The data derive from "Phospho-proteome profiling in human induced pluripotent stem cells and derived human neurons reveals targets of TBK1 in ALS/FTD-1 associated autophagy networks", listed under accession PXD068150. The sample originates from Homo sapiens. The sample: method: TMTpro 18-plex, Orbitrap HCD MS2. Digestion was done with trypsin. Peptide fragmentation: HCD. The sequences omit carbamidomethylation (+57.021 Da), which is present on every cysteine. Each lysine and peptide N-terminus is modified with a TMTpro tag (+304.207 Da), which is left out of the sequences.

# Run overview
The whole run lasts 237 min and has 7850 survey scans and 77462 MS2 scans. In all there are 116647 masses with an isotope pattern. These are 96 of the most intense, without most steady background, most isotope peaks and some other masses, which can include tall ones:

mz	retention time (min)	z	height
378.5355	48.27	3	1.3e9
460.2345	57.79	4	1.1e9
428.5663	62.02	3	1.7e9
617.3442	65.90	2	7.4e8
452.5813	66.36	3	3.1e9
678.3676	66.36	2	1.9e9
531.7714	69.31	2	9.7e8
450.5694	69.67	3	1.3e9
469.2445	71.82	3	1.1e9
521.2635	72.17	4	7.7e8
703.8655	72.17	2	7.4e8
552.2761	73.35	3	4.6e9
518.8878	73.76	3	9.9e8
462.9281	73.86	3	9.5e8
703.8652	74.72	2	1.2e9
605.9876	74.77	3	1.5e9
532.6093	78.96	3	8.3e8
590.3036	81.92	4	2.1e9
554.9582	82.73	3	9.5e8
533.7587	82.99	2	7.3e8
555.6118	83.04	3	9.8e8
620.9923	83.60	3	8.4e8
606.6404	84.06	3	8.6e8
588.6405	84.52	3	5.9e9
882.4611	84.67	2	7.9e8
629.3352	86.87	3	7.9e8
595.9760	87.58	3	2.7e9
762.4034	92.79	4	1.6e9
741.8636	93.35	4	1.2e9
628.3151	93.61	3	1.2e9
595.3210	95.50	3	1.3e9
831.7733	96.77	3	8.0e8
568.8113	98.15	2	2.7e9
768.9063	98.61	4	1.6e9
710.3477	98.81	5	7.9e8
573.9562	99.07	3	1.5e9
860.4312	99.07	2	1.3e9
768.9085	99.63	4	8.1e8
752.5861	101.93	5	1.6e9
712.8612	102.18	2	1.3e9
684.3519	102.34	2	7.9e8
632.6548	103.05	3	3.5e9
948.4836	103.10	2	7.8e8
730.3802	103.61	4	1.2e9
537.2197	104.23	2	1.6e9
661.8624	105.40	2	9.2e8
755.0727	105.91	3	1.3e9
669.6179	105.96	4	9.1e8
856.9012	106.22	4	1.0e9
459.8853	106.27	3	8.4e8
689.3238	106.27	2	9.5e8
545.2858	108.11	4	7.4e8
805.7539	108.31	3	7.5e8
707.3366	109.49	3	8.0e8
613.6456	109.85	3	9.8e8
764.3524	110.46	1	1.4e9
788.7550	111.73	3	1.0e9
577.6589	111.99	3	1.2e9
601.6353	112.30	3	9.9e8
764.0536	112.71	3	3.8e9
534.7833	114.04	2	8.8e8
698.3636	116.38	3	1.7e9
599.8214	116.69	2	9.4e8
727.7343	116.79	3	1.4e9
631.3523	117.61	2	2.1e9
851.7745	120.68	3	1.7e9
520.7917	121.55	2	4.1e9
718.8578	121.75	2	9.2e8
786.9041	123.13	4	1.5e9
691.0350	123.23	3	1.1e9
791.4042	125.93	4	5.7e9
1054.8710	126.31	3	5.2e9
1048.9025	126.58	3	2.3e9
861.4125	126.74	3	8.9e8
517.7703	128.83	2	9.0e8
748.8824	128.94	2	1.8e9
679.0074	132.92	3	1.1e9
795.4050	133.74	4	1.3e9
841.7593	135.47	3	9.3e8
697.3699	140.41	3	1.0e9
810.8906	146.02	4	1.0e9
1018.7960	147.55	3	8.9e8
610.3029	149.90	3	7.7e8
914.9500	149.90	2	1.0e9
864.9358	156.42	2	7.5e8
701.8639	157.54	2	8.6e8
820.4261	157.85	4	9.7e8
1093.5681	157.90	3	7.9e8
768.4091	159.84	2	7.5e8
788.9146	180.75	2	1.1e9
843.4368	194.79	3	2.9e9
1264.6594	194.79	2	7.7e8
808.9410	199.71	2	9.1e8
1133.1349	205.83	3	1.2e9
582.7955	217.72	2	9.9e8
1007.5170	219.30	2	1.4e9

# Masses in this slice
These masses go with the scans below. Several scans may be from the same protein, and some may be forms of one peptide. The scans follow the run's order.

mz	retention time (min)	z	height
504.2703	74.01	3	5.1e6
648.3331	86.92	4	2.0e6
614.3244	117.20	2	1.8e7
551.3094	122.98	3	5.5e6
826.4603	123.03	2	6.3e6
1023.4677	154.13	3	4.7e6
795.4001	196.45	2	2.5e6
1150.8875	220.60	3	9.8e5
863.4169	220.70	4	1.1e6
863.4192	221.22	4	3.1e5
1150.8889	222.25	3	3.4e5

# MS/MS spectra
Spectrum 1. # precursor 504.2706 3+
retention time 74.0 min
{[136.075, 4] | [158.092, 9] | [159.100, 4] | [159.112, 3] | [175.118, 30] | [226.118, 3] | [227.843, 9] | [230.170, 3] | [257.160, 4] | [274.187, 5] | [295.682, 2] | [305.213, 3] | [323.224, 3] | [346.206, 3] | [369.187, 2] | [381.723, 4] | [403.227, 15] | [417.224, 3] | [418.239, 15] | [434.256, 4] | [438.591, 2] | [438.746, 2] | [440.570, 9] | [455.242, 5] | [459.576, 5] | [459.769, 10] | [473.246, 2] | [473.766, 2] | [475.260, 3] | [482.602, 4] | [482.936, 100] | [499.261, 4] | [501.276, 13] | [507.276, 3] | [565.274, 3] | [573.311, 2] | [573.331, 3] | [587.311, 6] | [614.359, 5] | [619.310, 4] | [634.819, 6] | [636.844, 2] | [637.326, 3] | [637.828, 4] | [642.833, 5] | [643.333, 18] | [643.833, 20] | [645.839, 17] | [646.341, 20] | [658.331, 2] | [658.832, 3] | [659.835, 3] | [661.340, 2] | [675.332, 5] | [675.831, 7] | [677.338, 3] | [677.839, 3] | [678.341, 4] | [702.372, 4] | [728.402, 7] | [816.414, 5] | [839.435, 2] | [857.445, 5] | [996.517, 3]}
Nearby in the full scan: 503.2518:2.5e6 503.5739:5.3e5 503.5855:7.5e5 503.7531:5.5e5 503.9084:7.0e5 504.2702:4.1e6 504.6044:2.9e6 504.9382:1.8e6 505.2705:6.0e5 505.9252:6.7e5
Annotation: 175.118 = y1 +R, 274.187 = y2 +V, 418.239 = y4 +GS, 565.274 = y5 +M(ox), 434.256 = b1 +E, 295.682 = b2++ +R, 417.224 = b4++ +EN, 473.766 = b5++ +L, 619.310 = b8++ +M(ox)GS, 158.092 = y1-NH3, 257.160 = y2-NH3, 501.276 = y5-CH4SO, 614.359 = y6-CH4SO, 728.402 = y7-CH4SO, 857.445 = y8-CH4SO, 573.331 = b2-NH3, 702.372 = b3-NH3, 816.414 = b4-NH3, 659.835 = b9-H2O++, 482.936 = prec-CH4SO+++, 305.213 = tag ion
Assignment: ERENLM(ox)GSVR
Match confidence: high
Other possibilities: none

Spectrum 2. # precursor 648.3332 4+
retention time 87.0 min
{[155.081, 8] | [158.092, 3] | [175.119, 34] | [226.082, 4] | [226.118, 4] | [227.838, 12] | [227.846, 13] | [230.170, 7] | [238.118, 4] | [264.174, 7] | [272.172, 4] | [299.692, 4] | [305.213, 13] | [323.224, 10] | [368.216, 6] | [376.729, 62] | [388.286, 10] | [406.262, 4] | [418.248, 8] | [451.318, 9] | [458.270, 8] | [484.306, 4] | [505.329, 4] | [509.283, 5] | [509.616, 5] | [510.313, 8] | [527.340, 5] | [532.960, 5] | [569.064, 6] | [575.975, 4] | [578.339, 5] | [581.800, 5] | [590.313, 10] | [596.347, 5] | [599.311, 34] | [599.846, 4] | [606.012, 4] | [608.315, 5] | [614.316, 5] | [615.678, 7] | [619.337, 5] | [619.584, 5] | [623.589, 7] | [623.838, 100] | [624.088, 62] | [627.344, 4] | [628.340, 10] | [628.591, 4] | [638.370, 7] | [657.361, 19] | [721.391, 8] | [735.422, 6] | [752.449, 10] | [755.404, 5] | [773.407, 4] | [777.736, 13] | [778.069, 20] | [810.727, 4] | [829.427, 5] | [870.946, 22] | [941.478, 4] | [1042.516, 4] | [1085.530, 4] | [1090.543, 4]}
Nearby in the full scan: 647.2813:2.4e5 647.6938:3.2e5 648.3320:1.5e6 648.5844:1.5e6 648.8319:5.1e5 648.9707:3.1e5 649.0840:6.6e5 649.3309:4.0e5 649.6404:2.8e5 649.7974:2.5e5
Annotation: 175.119 = y1 +R, 527.340 = y4 +PVR, 264.174 = y4++, 299.692 = y5++ +A, 752.449 = y7 +PG, 376.729 = y7++, 484.306 = b3++ +KTE, 599.846 = b6++ +SGS, 657.361 = b7++ +D, 721.391 = b8++ +Q, 829.427 = b10++ +SE, 158.092 = y1-NH3, 510.313 = y4-NH3, 638.370 = y6-NH3, 735.422 = y7-NH3, 368.216 = y7-NH3++, 418.248 = y8-H3PO4++, 590.313 = y11-H3PO4++, 870.946 = b11-H3PO4++, 623.838 = prec-H3PO4++++, 155.081 = int(PG), 226.118 = int(PGA), 578.339 = int(PGAPVR), 305.213 = tag ion, 624.088 = prec-H3PO4++++ isotope
Assignment: KTESGSDQSET(ph)PGAPVRR
Match confidence: high
Other possibilities: none

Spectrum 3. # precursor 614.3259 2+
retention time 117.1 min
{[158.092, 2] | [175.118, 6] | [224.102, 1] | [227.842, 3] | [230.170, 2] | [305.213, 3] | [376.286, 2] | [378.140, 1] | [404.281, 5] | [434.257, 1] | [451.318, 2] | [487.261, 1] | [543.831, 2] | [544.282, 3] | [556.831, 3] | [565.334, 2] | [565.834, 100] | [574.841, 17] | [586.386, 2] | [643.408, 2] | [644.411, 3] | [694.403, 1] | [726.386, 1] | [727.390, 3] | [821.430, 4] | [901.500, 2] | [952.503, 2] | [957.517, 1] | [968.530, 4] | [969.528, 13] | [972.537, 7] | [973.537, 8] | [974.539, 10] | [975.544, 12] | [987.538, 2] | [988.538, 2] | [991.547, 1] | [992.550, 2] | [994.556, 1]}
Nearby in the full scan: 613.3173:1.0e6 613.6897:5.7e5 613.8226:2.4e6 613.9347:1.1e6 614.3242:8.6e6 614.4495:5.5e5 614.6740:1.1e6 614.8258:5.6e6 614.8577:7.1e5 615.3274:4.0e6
Annotation: 175.118 = y1 +R, 487.261 = y5, 544.282 = y6 +G, 404.281 = b1 +V, 158.092 = y1-NH3, 726.386 = y8-H3PO4, 586.386 = b3-H3PO4, 643.408 = b4-H3PO4, 376.286 = a1, 565.334 = prec-H3PO4++, 305.213 = tag ion
Assignment: VLS(ph)GPGSAR
Match confidence: fairly high
Other possibilities: none

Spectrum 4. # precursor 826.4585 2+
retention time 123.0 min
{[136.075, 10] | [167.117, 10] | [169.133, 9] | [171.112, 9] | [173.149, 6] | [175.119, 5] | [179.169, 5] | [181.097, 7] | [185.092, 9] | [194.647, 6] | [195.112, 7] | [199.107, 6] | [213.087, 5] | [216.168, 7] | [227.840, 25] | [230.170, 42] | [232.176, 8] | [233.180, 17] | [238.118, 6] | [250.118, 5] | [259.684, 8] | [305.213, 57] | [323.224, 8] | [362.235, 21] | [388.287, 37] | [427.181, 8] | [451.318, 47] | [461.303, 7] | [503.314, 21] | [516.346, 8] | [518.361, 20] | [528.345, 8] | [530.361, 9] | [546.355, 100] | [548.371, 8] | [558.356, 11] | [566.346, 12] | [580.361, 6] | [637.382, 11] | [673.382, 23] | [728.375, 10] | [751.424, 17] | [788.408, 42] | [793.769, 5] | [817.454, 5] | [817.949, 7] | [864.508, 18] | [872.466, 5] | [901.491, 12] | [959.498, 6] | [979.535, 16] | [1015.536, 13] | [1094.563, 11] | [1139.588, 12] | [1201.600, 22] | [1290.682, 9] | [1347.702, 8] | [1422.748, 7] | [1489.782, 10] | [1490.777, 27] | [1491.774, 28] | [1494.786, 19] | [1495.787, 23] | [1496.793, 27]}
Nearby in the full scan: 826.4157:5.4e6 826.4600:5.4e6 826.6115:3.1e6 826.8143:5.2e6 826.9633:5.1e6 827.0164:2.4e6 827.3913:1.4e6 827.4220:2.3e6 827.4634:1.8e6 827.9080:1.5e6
Annotation: 451.318 = y1 +K, 566.346 = y2 +D, 637.382 = y3 +A, 751.424 = y4 +N, 864.508 = y5 +I, 979.535 = y6 +D, 1094.563 = y7 +D, 1290.682 = y9 +PV, 362.235 = b1 +G, 558.356 = b3 +PV, 673.382 = b4 +D, 788.408 = b5 +D, 901.491 = b6 +I, 1015.536 = b7 +N, 1201.600 = b9 +AD, 530.361 = a3, 817.454 = prec-H2O++, 817.949 = prec-NH3++, 427.181 = int(PVDD), 305.213 = tag ion
Assignment: GPVDDINADK
Match confidence: high
Other possibilities: none

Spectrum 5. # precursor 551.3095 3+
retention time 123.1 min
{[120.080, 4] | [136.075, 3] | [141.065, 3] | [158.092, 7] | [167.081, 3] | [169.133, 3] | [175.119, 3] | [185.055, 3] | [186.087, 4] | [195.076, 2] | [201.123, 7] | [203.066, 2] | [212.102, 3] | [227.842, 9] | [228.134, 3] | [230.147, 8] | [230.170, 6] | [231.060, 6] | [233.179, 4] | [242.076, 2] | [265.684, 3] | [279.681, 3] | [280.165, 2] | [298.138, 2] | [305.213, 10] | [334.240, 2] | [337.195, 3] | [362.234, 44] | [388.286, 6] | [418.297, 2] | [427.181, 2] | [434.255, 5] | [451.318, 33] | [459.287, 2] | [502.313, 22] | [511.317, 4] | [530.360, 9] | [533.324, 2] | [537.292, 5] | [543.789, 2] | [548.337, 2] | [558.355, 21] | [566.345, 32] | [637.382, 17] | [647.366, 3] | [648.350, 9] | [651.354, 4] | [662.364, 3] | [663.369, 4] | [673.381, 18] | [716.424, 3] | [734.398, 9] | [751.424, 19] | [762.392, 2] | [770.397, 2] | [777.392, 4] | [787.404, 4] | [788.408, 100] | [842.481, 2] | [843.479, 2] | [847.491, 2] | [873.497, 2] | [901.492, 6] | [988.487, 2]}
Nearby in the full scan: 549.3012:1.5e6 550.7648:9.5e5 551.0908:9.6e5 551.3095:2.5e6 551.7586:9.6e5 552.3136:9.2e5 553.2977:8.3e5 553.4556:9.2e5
The same neutral mass as scan 4, at another charge and at about the same time. The peaks in common include scan 4's b3, b4, b5, b6, y1, y2, y3 and y4.
Annotation: 451.318 = y1 +K, 566.345 = y2 +D, 637.382 = y3 +A, 751.424 = y4 +N, 362.234 = b1 +G, 459.287 = b2 +P, 558.355 = b3 +V, 673.381 = b4 +D, 788.408 = b5 +D, 901.492 = b6 +I, 548.337 = y2-H2O, 734.398 = y4-NH3, 770.397 = b5-H2O, 334.240 = a1, 530.360 = a3, 873.497 = a6, 158.092 = int(NA-CO), 186.087 = int(NA), 203.066 = int(DD-CO), 228.134 = int(IN), 231.060 = int(DD), 427.181 = int(PVDD), 305.213 = tag ion
Assignment: GPVDDINADK
Match confidence: high
Other possibilities: none

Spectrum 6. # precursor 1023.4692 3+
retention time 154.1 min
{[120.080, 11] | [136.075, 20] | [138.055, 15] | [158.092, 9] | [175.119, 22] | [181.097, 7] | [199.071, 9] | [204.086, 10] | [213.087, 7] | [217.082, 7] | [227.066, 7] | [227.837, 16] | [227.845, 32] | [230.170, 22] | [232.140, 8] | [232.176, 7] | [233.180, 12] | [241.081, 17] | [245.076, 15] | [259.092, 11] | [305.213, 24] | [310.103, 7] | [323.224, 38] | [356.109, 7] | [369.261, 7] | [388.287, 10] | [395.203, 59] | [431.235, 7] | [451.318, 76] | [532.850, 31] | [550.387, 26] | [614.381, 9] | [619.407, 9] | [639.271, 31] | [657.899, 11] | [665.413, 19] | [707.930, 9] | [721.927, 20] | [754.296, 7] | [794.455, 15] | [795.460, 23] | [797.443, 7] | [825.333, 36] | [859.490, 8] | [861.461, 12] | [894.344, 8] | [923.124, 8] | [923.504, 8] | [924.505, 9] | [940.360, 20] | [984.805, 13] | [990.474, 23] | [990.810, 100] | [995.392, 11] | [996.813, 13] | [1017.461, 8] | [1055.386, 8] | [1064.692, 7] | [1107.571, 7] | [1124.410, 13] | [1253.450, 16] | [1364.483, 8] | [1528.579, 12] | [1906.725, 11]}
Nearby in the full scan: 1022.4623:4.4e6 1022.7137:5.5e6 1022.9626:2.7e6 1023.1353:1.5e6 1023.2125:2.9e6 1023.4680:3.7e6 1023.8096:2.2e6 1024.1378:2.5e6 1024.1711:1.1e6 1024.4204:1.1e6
Annotation: nothing assigned
Assignment: not identified

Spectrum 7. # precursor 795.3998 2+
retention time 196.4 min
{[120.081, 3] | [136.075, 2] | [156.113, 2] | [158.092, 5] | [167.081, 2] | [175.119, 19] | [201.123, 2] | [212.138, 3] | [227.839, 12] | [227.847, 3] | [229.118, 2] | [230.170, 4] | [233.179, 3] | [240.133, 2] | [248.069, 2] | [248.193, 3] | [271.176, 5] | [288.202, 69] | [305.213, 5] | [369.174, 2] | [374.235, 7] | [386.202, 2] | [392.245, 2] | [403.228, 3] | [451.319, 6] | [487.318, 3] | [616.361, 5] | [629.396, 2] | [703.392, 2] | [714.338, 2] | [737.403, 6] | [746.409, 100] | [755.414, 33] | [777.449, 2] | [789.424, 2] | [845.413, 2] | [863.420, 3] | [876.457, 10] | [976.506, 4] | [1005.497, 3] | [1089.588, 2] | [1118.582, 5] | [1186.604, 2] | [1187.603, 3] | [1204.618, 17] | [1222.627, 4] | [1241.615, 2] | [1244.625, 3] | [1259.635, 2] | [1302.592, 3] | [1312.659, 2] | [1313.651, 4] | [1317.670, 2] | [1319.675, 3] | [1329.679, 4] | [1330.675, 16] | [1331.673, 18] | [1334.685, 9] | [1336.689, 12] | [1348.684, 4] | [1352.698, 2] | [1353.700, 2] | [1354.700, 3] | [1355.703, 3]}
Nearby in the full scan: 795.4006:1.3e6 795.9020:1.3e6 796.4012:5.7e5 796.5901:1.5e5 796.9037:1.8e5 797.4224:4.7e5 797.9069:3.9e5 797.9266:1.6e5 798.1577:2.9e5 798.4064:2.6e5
Annotation: 175.119 = y1 +R, 288.202 = y2 +L, 403.228 = y3 +D, 629.396 = y5 +LL, 789.424 = y6 +C, 876.457 = y7 +S, 1005.497 = y8 +E, 1118.582 = y9 +L, 714.338 = b3 +S(ph)LE, 1302.592 = b8, 158.092 = y1-NH3, 271.176 = y2-NH3, 386.202 = y3-NH3, 487.318 = b2-H3PO4, 616.361 = b3-H3PO4, 703.392 = b4-H3PO4, 863.420 = b5-H3PO4, 976.506 = b6-H3PO4, 1089.588 = b7-H3PO4, 1204.618 = b8-H3PO4, 746.409 = prec-H3PO4++, 201.123 = int(LD-CO), 229.118 = int(LD), 248.069 = int(SC), 305.213 = tag ion
Assignment: S(ph)LESCLLDLR
Match confidence: high
Other possibilities: none

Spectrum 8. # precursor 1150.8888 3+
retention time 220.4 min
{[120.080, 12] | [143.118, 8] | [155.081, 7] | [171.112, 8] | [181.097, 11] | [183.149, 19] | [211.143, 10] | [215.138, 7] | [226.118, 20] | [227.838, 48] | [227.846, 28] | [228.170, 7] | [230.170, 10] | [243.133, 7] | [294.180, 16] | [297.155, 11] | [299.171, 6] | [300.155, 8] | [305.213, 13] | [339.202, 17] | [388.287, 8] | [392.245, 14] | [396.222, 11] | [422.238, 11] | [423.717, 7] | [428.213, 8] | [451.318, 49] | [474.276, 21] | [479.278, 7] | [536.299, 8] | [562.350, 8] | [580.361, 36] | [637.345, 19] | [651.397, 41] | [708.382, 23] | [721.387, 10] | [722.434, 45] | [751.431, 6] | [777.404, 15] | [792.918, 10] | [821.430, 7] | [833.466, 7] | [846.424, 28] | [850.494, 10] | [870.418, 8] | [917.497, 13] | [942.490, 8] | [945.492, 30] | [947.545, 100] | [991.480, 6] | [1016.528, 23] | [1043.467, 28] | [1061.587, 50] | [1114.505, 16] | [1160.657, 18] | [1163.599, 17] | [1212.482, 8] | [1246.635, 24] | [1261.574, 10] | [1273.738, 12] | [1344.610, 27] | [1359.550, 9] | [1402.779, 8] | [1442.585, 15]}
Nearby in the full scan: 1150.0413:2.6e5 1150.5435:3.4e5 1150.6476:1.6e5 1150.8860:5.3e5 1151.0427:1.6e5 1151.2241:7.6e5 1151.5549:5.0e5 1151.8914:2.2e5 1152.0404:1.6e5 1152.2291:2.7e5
Annotation: 451.318 = y1 +K, 580.361 = y2 +E, 651.397 = y3 +A, 722.434 = y4 +A, 850.494 = y5 +Q, 947.545 = y6 +P, 474.276 = y6++, 1061.587 = y7 +N, 1160.657 = y8 +V, 1273.738 = y9 +I, 1402.779 = y10 +E, 392.245 = b1 +S, 479.278 = b2 +S, 536.299 = b3 +G, 637.345 = b4 +T, 708.382 = b5 +A, 1212.482 = b9, 1359.550 = b10 +F, 562.350 = y2-H2O, 833.466 = y5-NH3, 777.404 = b6-H3PO4, 1043.467 = b8-H3PO4, 1114.505 = b9-H3PO4, 1261.574 = b10-H3PO4, 1442.585 = b11-H3PO4, 143.118 = int(VA-CO), 171.112 = int(VA), 183.149 = int(PL-CO), 211.143 = int(PL), 215.138 = int(LE-CO), 226.118 = int(PQ), 243.133 = int(LE), 297.155 = int(PQA), 299.171 = int(LQG), 300.155 = int(GLE), 339.202 = int(PLQ), 396.222 = int(PLQG), 428.213 = int(QGLE), 120.080 = imm F, 305.213 = tag ion
Assignment: SSGTAS(ph)S(ph)VAFT(ph)PLQGLEIVNPQAAEK
Match confidence: high
Other possibilities: none

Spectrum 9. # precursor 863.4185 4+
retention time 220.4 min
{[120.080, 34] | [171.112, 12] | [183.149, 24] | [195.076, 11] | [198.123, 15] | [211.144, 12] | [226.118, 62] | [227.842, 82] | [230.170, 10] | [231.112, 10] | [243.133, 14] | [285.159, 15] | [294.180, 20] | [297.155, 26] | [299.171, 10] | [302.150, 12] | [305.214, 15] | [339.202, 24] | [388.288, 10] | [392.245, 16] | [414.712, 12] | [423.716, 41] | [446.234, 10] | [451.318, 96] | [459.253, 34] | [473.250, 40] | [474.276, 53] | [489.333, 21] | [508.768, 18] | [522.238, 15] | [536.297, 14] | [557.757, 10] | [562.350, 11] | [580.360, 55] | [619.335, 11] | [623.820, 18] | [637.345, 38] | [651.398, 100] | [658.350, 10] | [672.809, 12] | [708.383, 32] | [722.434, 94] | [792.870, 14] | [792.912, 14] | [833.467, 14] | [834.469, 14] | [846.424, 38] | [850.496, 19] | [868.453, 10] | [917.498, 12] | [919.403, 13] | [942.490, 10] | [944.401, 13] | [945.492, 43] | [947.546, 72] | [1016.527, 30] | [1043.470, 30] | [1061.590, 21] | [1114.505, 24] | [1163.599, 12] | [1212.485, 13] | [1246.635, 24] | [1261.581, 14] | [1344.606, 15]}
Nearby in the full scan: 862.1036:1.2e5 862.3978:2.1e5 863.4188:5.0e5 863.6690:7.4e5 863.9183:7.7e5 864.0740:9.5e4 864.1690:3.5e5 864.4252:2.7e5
Same neutral mass as scan 8, in a different charge state and at about the same time. Recurring here: scan 8's y1, y2, y3, y4, y5, y6, y6++ and y7.
Annotation: 451.318 = y1 +K, 580.360 = y2 +E, 651.398 = y3 +A, 722.434 = y4 +A, 850.496 = y5 +Q, 947.546 = y6 +P, 474.276 = y6++, 1061.590 = y7 +N, 392.245 = b1 +S, 536.297 = b3 +SG, 637.345 = b4 +T, 708.383 = b5 +A, 1212.485 = b9, 562.350 = y2-H2O, 833.467 = y5-NH3, 619.335 = b4-H2O, 944.401 = b7-H3PO4, 1043.470 = b8-H3PO4, 1114.505 = b9-H3PO4, 1261.581 = b10-H3PO4, 171.112 = int(VA), 183.149 = int(PL-CO), 198.123 = int(PQ-CO), 211.144 = int(PL), 226.118 = int(PQ), 243.133 = int(LE), 297.155 = int(PQA), 299.171 = int(LQG), 339.202 = int(PLQ), 120.080 = imm F, 305.214 = tag ion, 834.469 = y5-NH3 isotope
Assignment: SSGTAS(ph)S(ph)VAFT(ph)PLQGLEIVNPQAAEK
Match confidence: high
Other possibilities: none

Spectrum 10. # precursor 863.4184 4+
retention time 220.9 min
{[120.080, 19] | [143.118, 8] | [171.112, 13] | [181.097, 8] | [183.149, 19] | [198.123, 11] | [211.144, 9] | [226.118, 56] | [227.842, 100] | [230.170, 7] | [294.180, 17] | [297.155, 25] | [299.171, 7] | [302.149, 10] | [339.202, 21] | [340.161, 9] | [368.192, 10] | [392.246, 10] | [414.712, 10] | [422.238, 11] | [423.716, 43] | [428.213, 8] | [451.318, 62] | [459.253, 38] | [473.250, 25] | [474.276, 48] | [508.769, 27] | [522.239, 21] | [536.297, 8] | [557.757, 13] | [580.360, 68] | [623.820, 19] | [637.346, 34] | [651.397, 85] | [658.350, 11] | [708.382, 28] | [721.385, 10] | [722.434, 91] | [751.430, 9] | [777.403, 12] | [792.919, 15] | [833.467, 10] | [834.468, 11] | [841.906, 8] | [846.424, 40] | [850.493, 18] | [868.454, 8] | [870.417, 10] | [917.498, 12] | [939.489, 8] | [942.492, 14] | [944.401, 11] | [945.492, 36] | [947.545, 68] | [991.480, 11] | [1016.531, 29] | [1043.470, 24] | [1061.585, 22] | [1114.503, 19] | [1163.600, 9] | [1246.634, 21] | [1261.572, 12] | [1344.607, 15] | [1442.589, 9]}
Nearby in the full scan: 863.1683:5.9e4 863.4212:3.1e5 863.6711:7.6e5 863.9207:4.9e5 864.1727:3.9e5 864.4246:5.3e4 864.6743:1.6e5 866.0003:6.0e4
Same neutral mass as scan 8, at another charge. The peaks in common include scan 8's y1, y2, y3, y4, y5, y6, y6++ and y7.
Annotation: 451.318 = y1 +K, 580.360 = y2 +E, 651.397 = y3 +A, 722.434 = y4 +A, 850.493 = y5 +Q, 947.545 = y6 +P, 474.276 = y6++, 1061.585 = y7 +N, 392.246 = b1 +S, 536.297 = b3 +SG, 637.346 = b4 +T, 708.382 = b5 +A, 833.467 = y5-NH3, 777.403 = b6-H3PO4, 944.401 = b7-H3PO4, 1043.470 = b8-H3PO4, 1114.503 = b9-H3PO4, 1261.572 = b10-H3PO4, 1442.589 = b11-H3PO4, 143.118 = int(VA-CO), 171.112 = int(VA), 183.149 = int(PL-CO), 198.123 = int(PQ-CO), 211.144 = int(PL), 226.118 = int(PQ), 297.155 = int(PQA), 299.171 = int(LQG), 339.202 = int(PLQ), 340.161 = int(NPQ), 368.192 = int(PQAA), 428.213 = int(QGLE), 120.080 = imm F, 834.468 = y5-NH3 isotope
Assignment: SSGTAS(ph)S(ph)VAFT(ph)PLQGLEIVNPQAAEK
Match confidence: high
Other possibilities: none

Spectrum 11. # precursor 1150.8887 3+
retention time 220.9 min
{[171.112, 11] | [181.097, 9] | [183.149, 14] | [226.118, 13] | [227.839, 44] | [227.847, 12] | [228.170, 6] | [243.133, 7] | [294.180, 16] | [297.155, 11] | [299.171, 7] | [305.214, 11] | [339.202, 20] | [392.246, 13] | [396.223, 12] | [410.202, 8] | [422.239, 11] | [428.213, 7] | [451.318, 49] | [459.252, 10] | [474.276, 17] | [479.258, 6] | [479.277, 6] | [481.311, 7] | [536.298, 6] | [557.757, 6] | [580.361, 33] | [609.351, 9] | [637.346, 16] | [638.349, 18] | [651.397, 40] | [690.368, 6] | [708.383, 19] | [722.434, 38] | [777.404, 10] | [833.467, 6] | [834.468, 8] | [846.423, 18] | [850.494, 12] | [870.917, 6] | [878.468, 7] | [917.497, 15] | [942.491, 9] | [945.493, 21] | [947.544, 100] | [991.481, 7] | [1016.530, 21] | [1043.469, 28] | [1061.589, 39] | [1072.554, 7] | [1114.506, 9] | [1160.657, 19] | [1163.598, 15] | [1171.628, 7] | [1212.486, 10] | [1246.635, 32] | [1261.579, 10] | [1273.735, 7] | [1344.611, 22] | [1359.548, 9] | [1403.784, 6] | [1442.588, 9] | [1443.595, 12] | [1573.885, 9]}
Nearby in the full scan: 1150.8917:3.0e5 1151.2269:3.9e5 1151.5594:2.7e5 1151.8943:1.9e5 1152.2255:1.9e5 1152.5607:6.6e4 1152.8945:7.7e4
Same neutral mass as scan 10, at another charge and at about the same time. Shared peaks include that scan's y1, y2, y3, y4, y5, y6, y6++ and y7.
Annotation: 451.318 = y1 +K, 580.361 = y2 +E, 651.397 = y3 +A, 722.434 = y4 +A, 850.494 = y5 +Q, 947.544 = y6 +P, 474.276 = y6++, 1061.589 = y7 +N, 1160.657 = y8 +V, 1273.735 = y9 +I, 392.246 = b1 +S, 479.277 = b2 +S, 536.298 = b3 +G, 637.346 = b4 +T, 708.383 = b5 +A, 1212.486 = b9, 1359.548 = b10 +F, 833.467 = y5-NH3, 690.368 = b5-H2O, 777.404 = b6-H3PO4, 1043.469 = b8-H3PO4, 1114.506 = b9-H3PO4, 1261.579 = b10-H3PO4, 1442.588 = b11-H3PO4, 609.351 = a4, 171.112 = int(VA), 226.118 = int(PQ), 243.133 = int(LE), 297.155 = int(PQA), 299.171 = int(LQG), 339.202 = int(PLQ), 396.223 = int(PLQG), 428.213 = int(QGLE), 638.349 = int(PLQGLE), 305.214 = tag ion, 1443.595 = b11-H3PO4 isotope
Assignment: SSGTAS(ph)S(ph)VAFT(ph)PLQGLEIVNPQAAEK
Match confidence: high
Other possibilities: none

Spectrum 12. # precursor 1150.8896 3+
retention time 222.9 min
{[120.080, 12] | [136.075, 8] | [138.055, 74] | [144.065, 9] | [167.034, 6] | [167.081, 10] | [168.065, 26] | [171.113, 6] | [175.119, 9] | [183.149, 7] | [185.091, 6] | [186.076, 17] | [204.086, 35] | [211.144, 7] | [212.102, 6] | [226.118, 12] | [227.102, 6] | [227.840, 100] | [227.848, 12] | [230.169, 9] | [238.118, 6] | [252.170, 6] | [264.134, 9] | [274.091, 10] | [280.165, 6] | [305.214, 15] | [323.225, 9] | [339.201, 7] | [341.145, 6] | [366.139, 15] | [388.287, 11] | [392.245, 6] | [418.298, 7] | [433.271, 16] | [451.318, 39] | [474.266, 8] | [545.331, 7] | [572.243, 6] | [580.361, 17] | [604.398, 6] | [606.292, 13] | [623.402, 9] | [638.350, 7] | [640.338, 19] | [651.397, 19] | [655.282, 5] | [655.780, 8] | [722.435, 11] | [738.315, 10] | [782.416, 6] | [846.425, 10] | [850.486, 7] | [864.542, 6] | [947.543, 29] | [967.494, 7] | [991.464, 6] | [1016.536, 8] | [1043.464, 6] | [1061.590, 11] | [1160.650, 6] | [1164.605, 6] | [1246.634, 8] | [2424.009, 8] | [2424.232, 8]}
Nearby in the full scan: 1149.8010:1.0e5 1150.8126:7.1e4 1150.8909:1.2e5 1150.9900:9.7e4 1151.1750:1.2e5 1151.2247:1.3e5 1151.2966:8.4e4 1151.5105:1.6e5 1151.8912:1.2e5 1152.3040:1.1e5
Annotation: 451.318 = y1 +K, 580.361 = y2 +E, 651.397 = y3 +A, 722.435 = y4 +A, 850.486 = y5 +Q, 947.543 = y6 +P, 1061.590 = y7 +N, 1160.650 = y8 +V, 991.464 = y24+++, 392.245 = b1 +S, 1043.464 = b8-H3PO4, 120.080 = imm F, 305.214 = tag ion
Assignment: SSGTAS(ph)S(ph)VAFT(ph)PLQGLEIVNPQAAEK
Match confidence: very low
Other possibilities: SS(ph)GTAS(ph)SVAFT(ph)PLQGLEIVNPQAAEK [very low]; SSGT(ph)AS(ph)SVAFT(ph)PLQGLEIVNPQAAEK [very low]; SS(ph)GTASS(ph)VAFT(ph)PLQGLEIVNPQAAEK [very low]

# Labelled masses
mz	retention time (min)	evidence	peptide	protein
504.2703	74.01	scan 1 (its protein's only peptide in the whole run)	ERENLM(ox)GSVR	GOSR1 (rests on one peptide)
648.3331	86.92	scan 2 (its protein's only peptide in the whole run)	KTESGSDQSET(ph)PGAPVRR	OSBPL5 (rests on one peptide)
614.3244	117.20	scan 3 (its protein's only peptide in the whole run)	VLS(ph)GPGSAR	CARD10 (rests on one peptide)
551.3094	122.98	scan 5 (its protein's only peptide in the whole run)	GPVDDINADK	IST1 (rests on one peptide)
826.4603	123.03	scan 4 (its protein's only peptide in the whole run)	GPVDDINADK	IST1 (rests on one peptide)
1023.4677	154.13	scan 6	unlabelled	-
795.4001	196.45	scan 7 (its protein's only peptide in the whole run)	S(ph)LESCLLDLR	FAM83H (rests on one peptide)
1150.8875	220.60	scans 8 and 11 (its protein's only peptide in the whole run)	SSGTAS(ph)S(ph)VAFT(ph)PLQGLEIVNPQAAEK	PRPF31 (rests on one peptide)
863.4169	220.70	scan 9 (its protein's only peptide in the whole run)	SSGTAS(ph)S(ph)VAFT(ph)PLQGLEIVNPQAAEK	PRPF31 (rests on one peptide)
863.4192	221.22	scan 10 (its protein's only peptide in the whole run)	SSGTAS(ph)S(ph)VAFT(ph)PLQGLEIVNPQAAEK	PRPF31 (rests on one peptide)
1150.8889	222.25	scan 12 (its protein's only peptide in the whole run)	SSGTAS(ph)S(ph)VAFT(ph)PLQGLEIVNPQAAEK (only a guess)	PRPF31, if the peptide is right (rests on one peptide)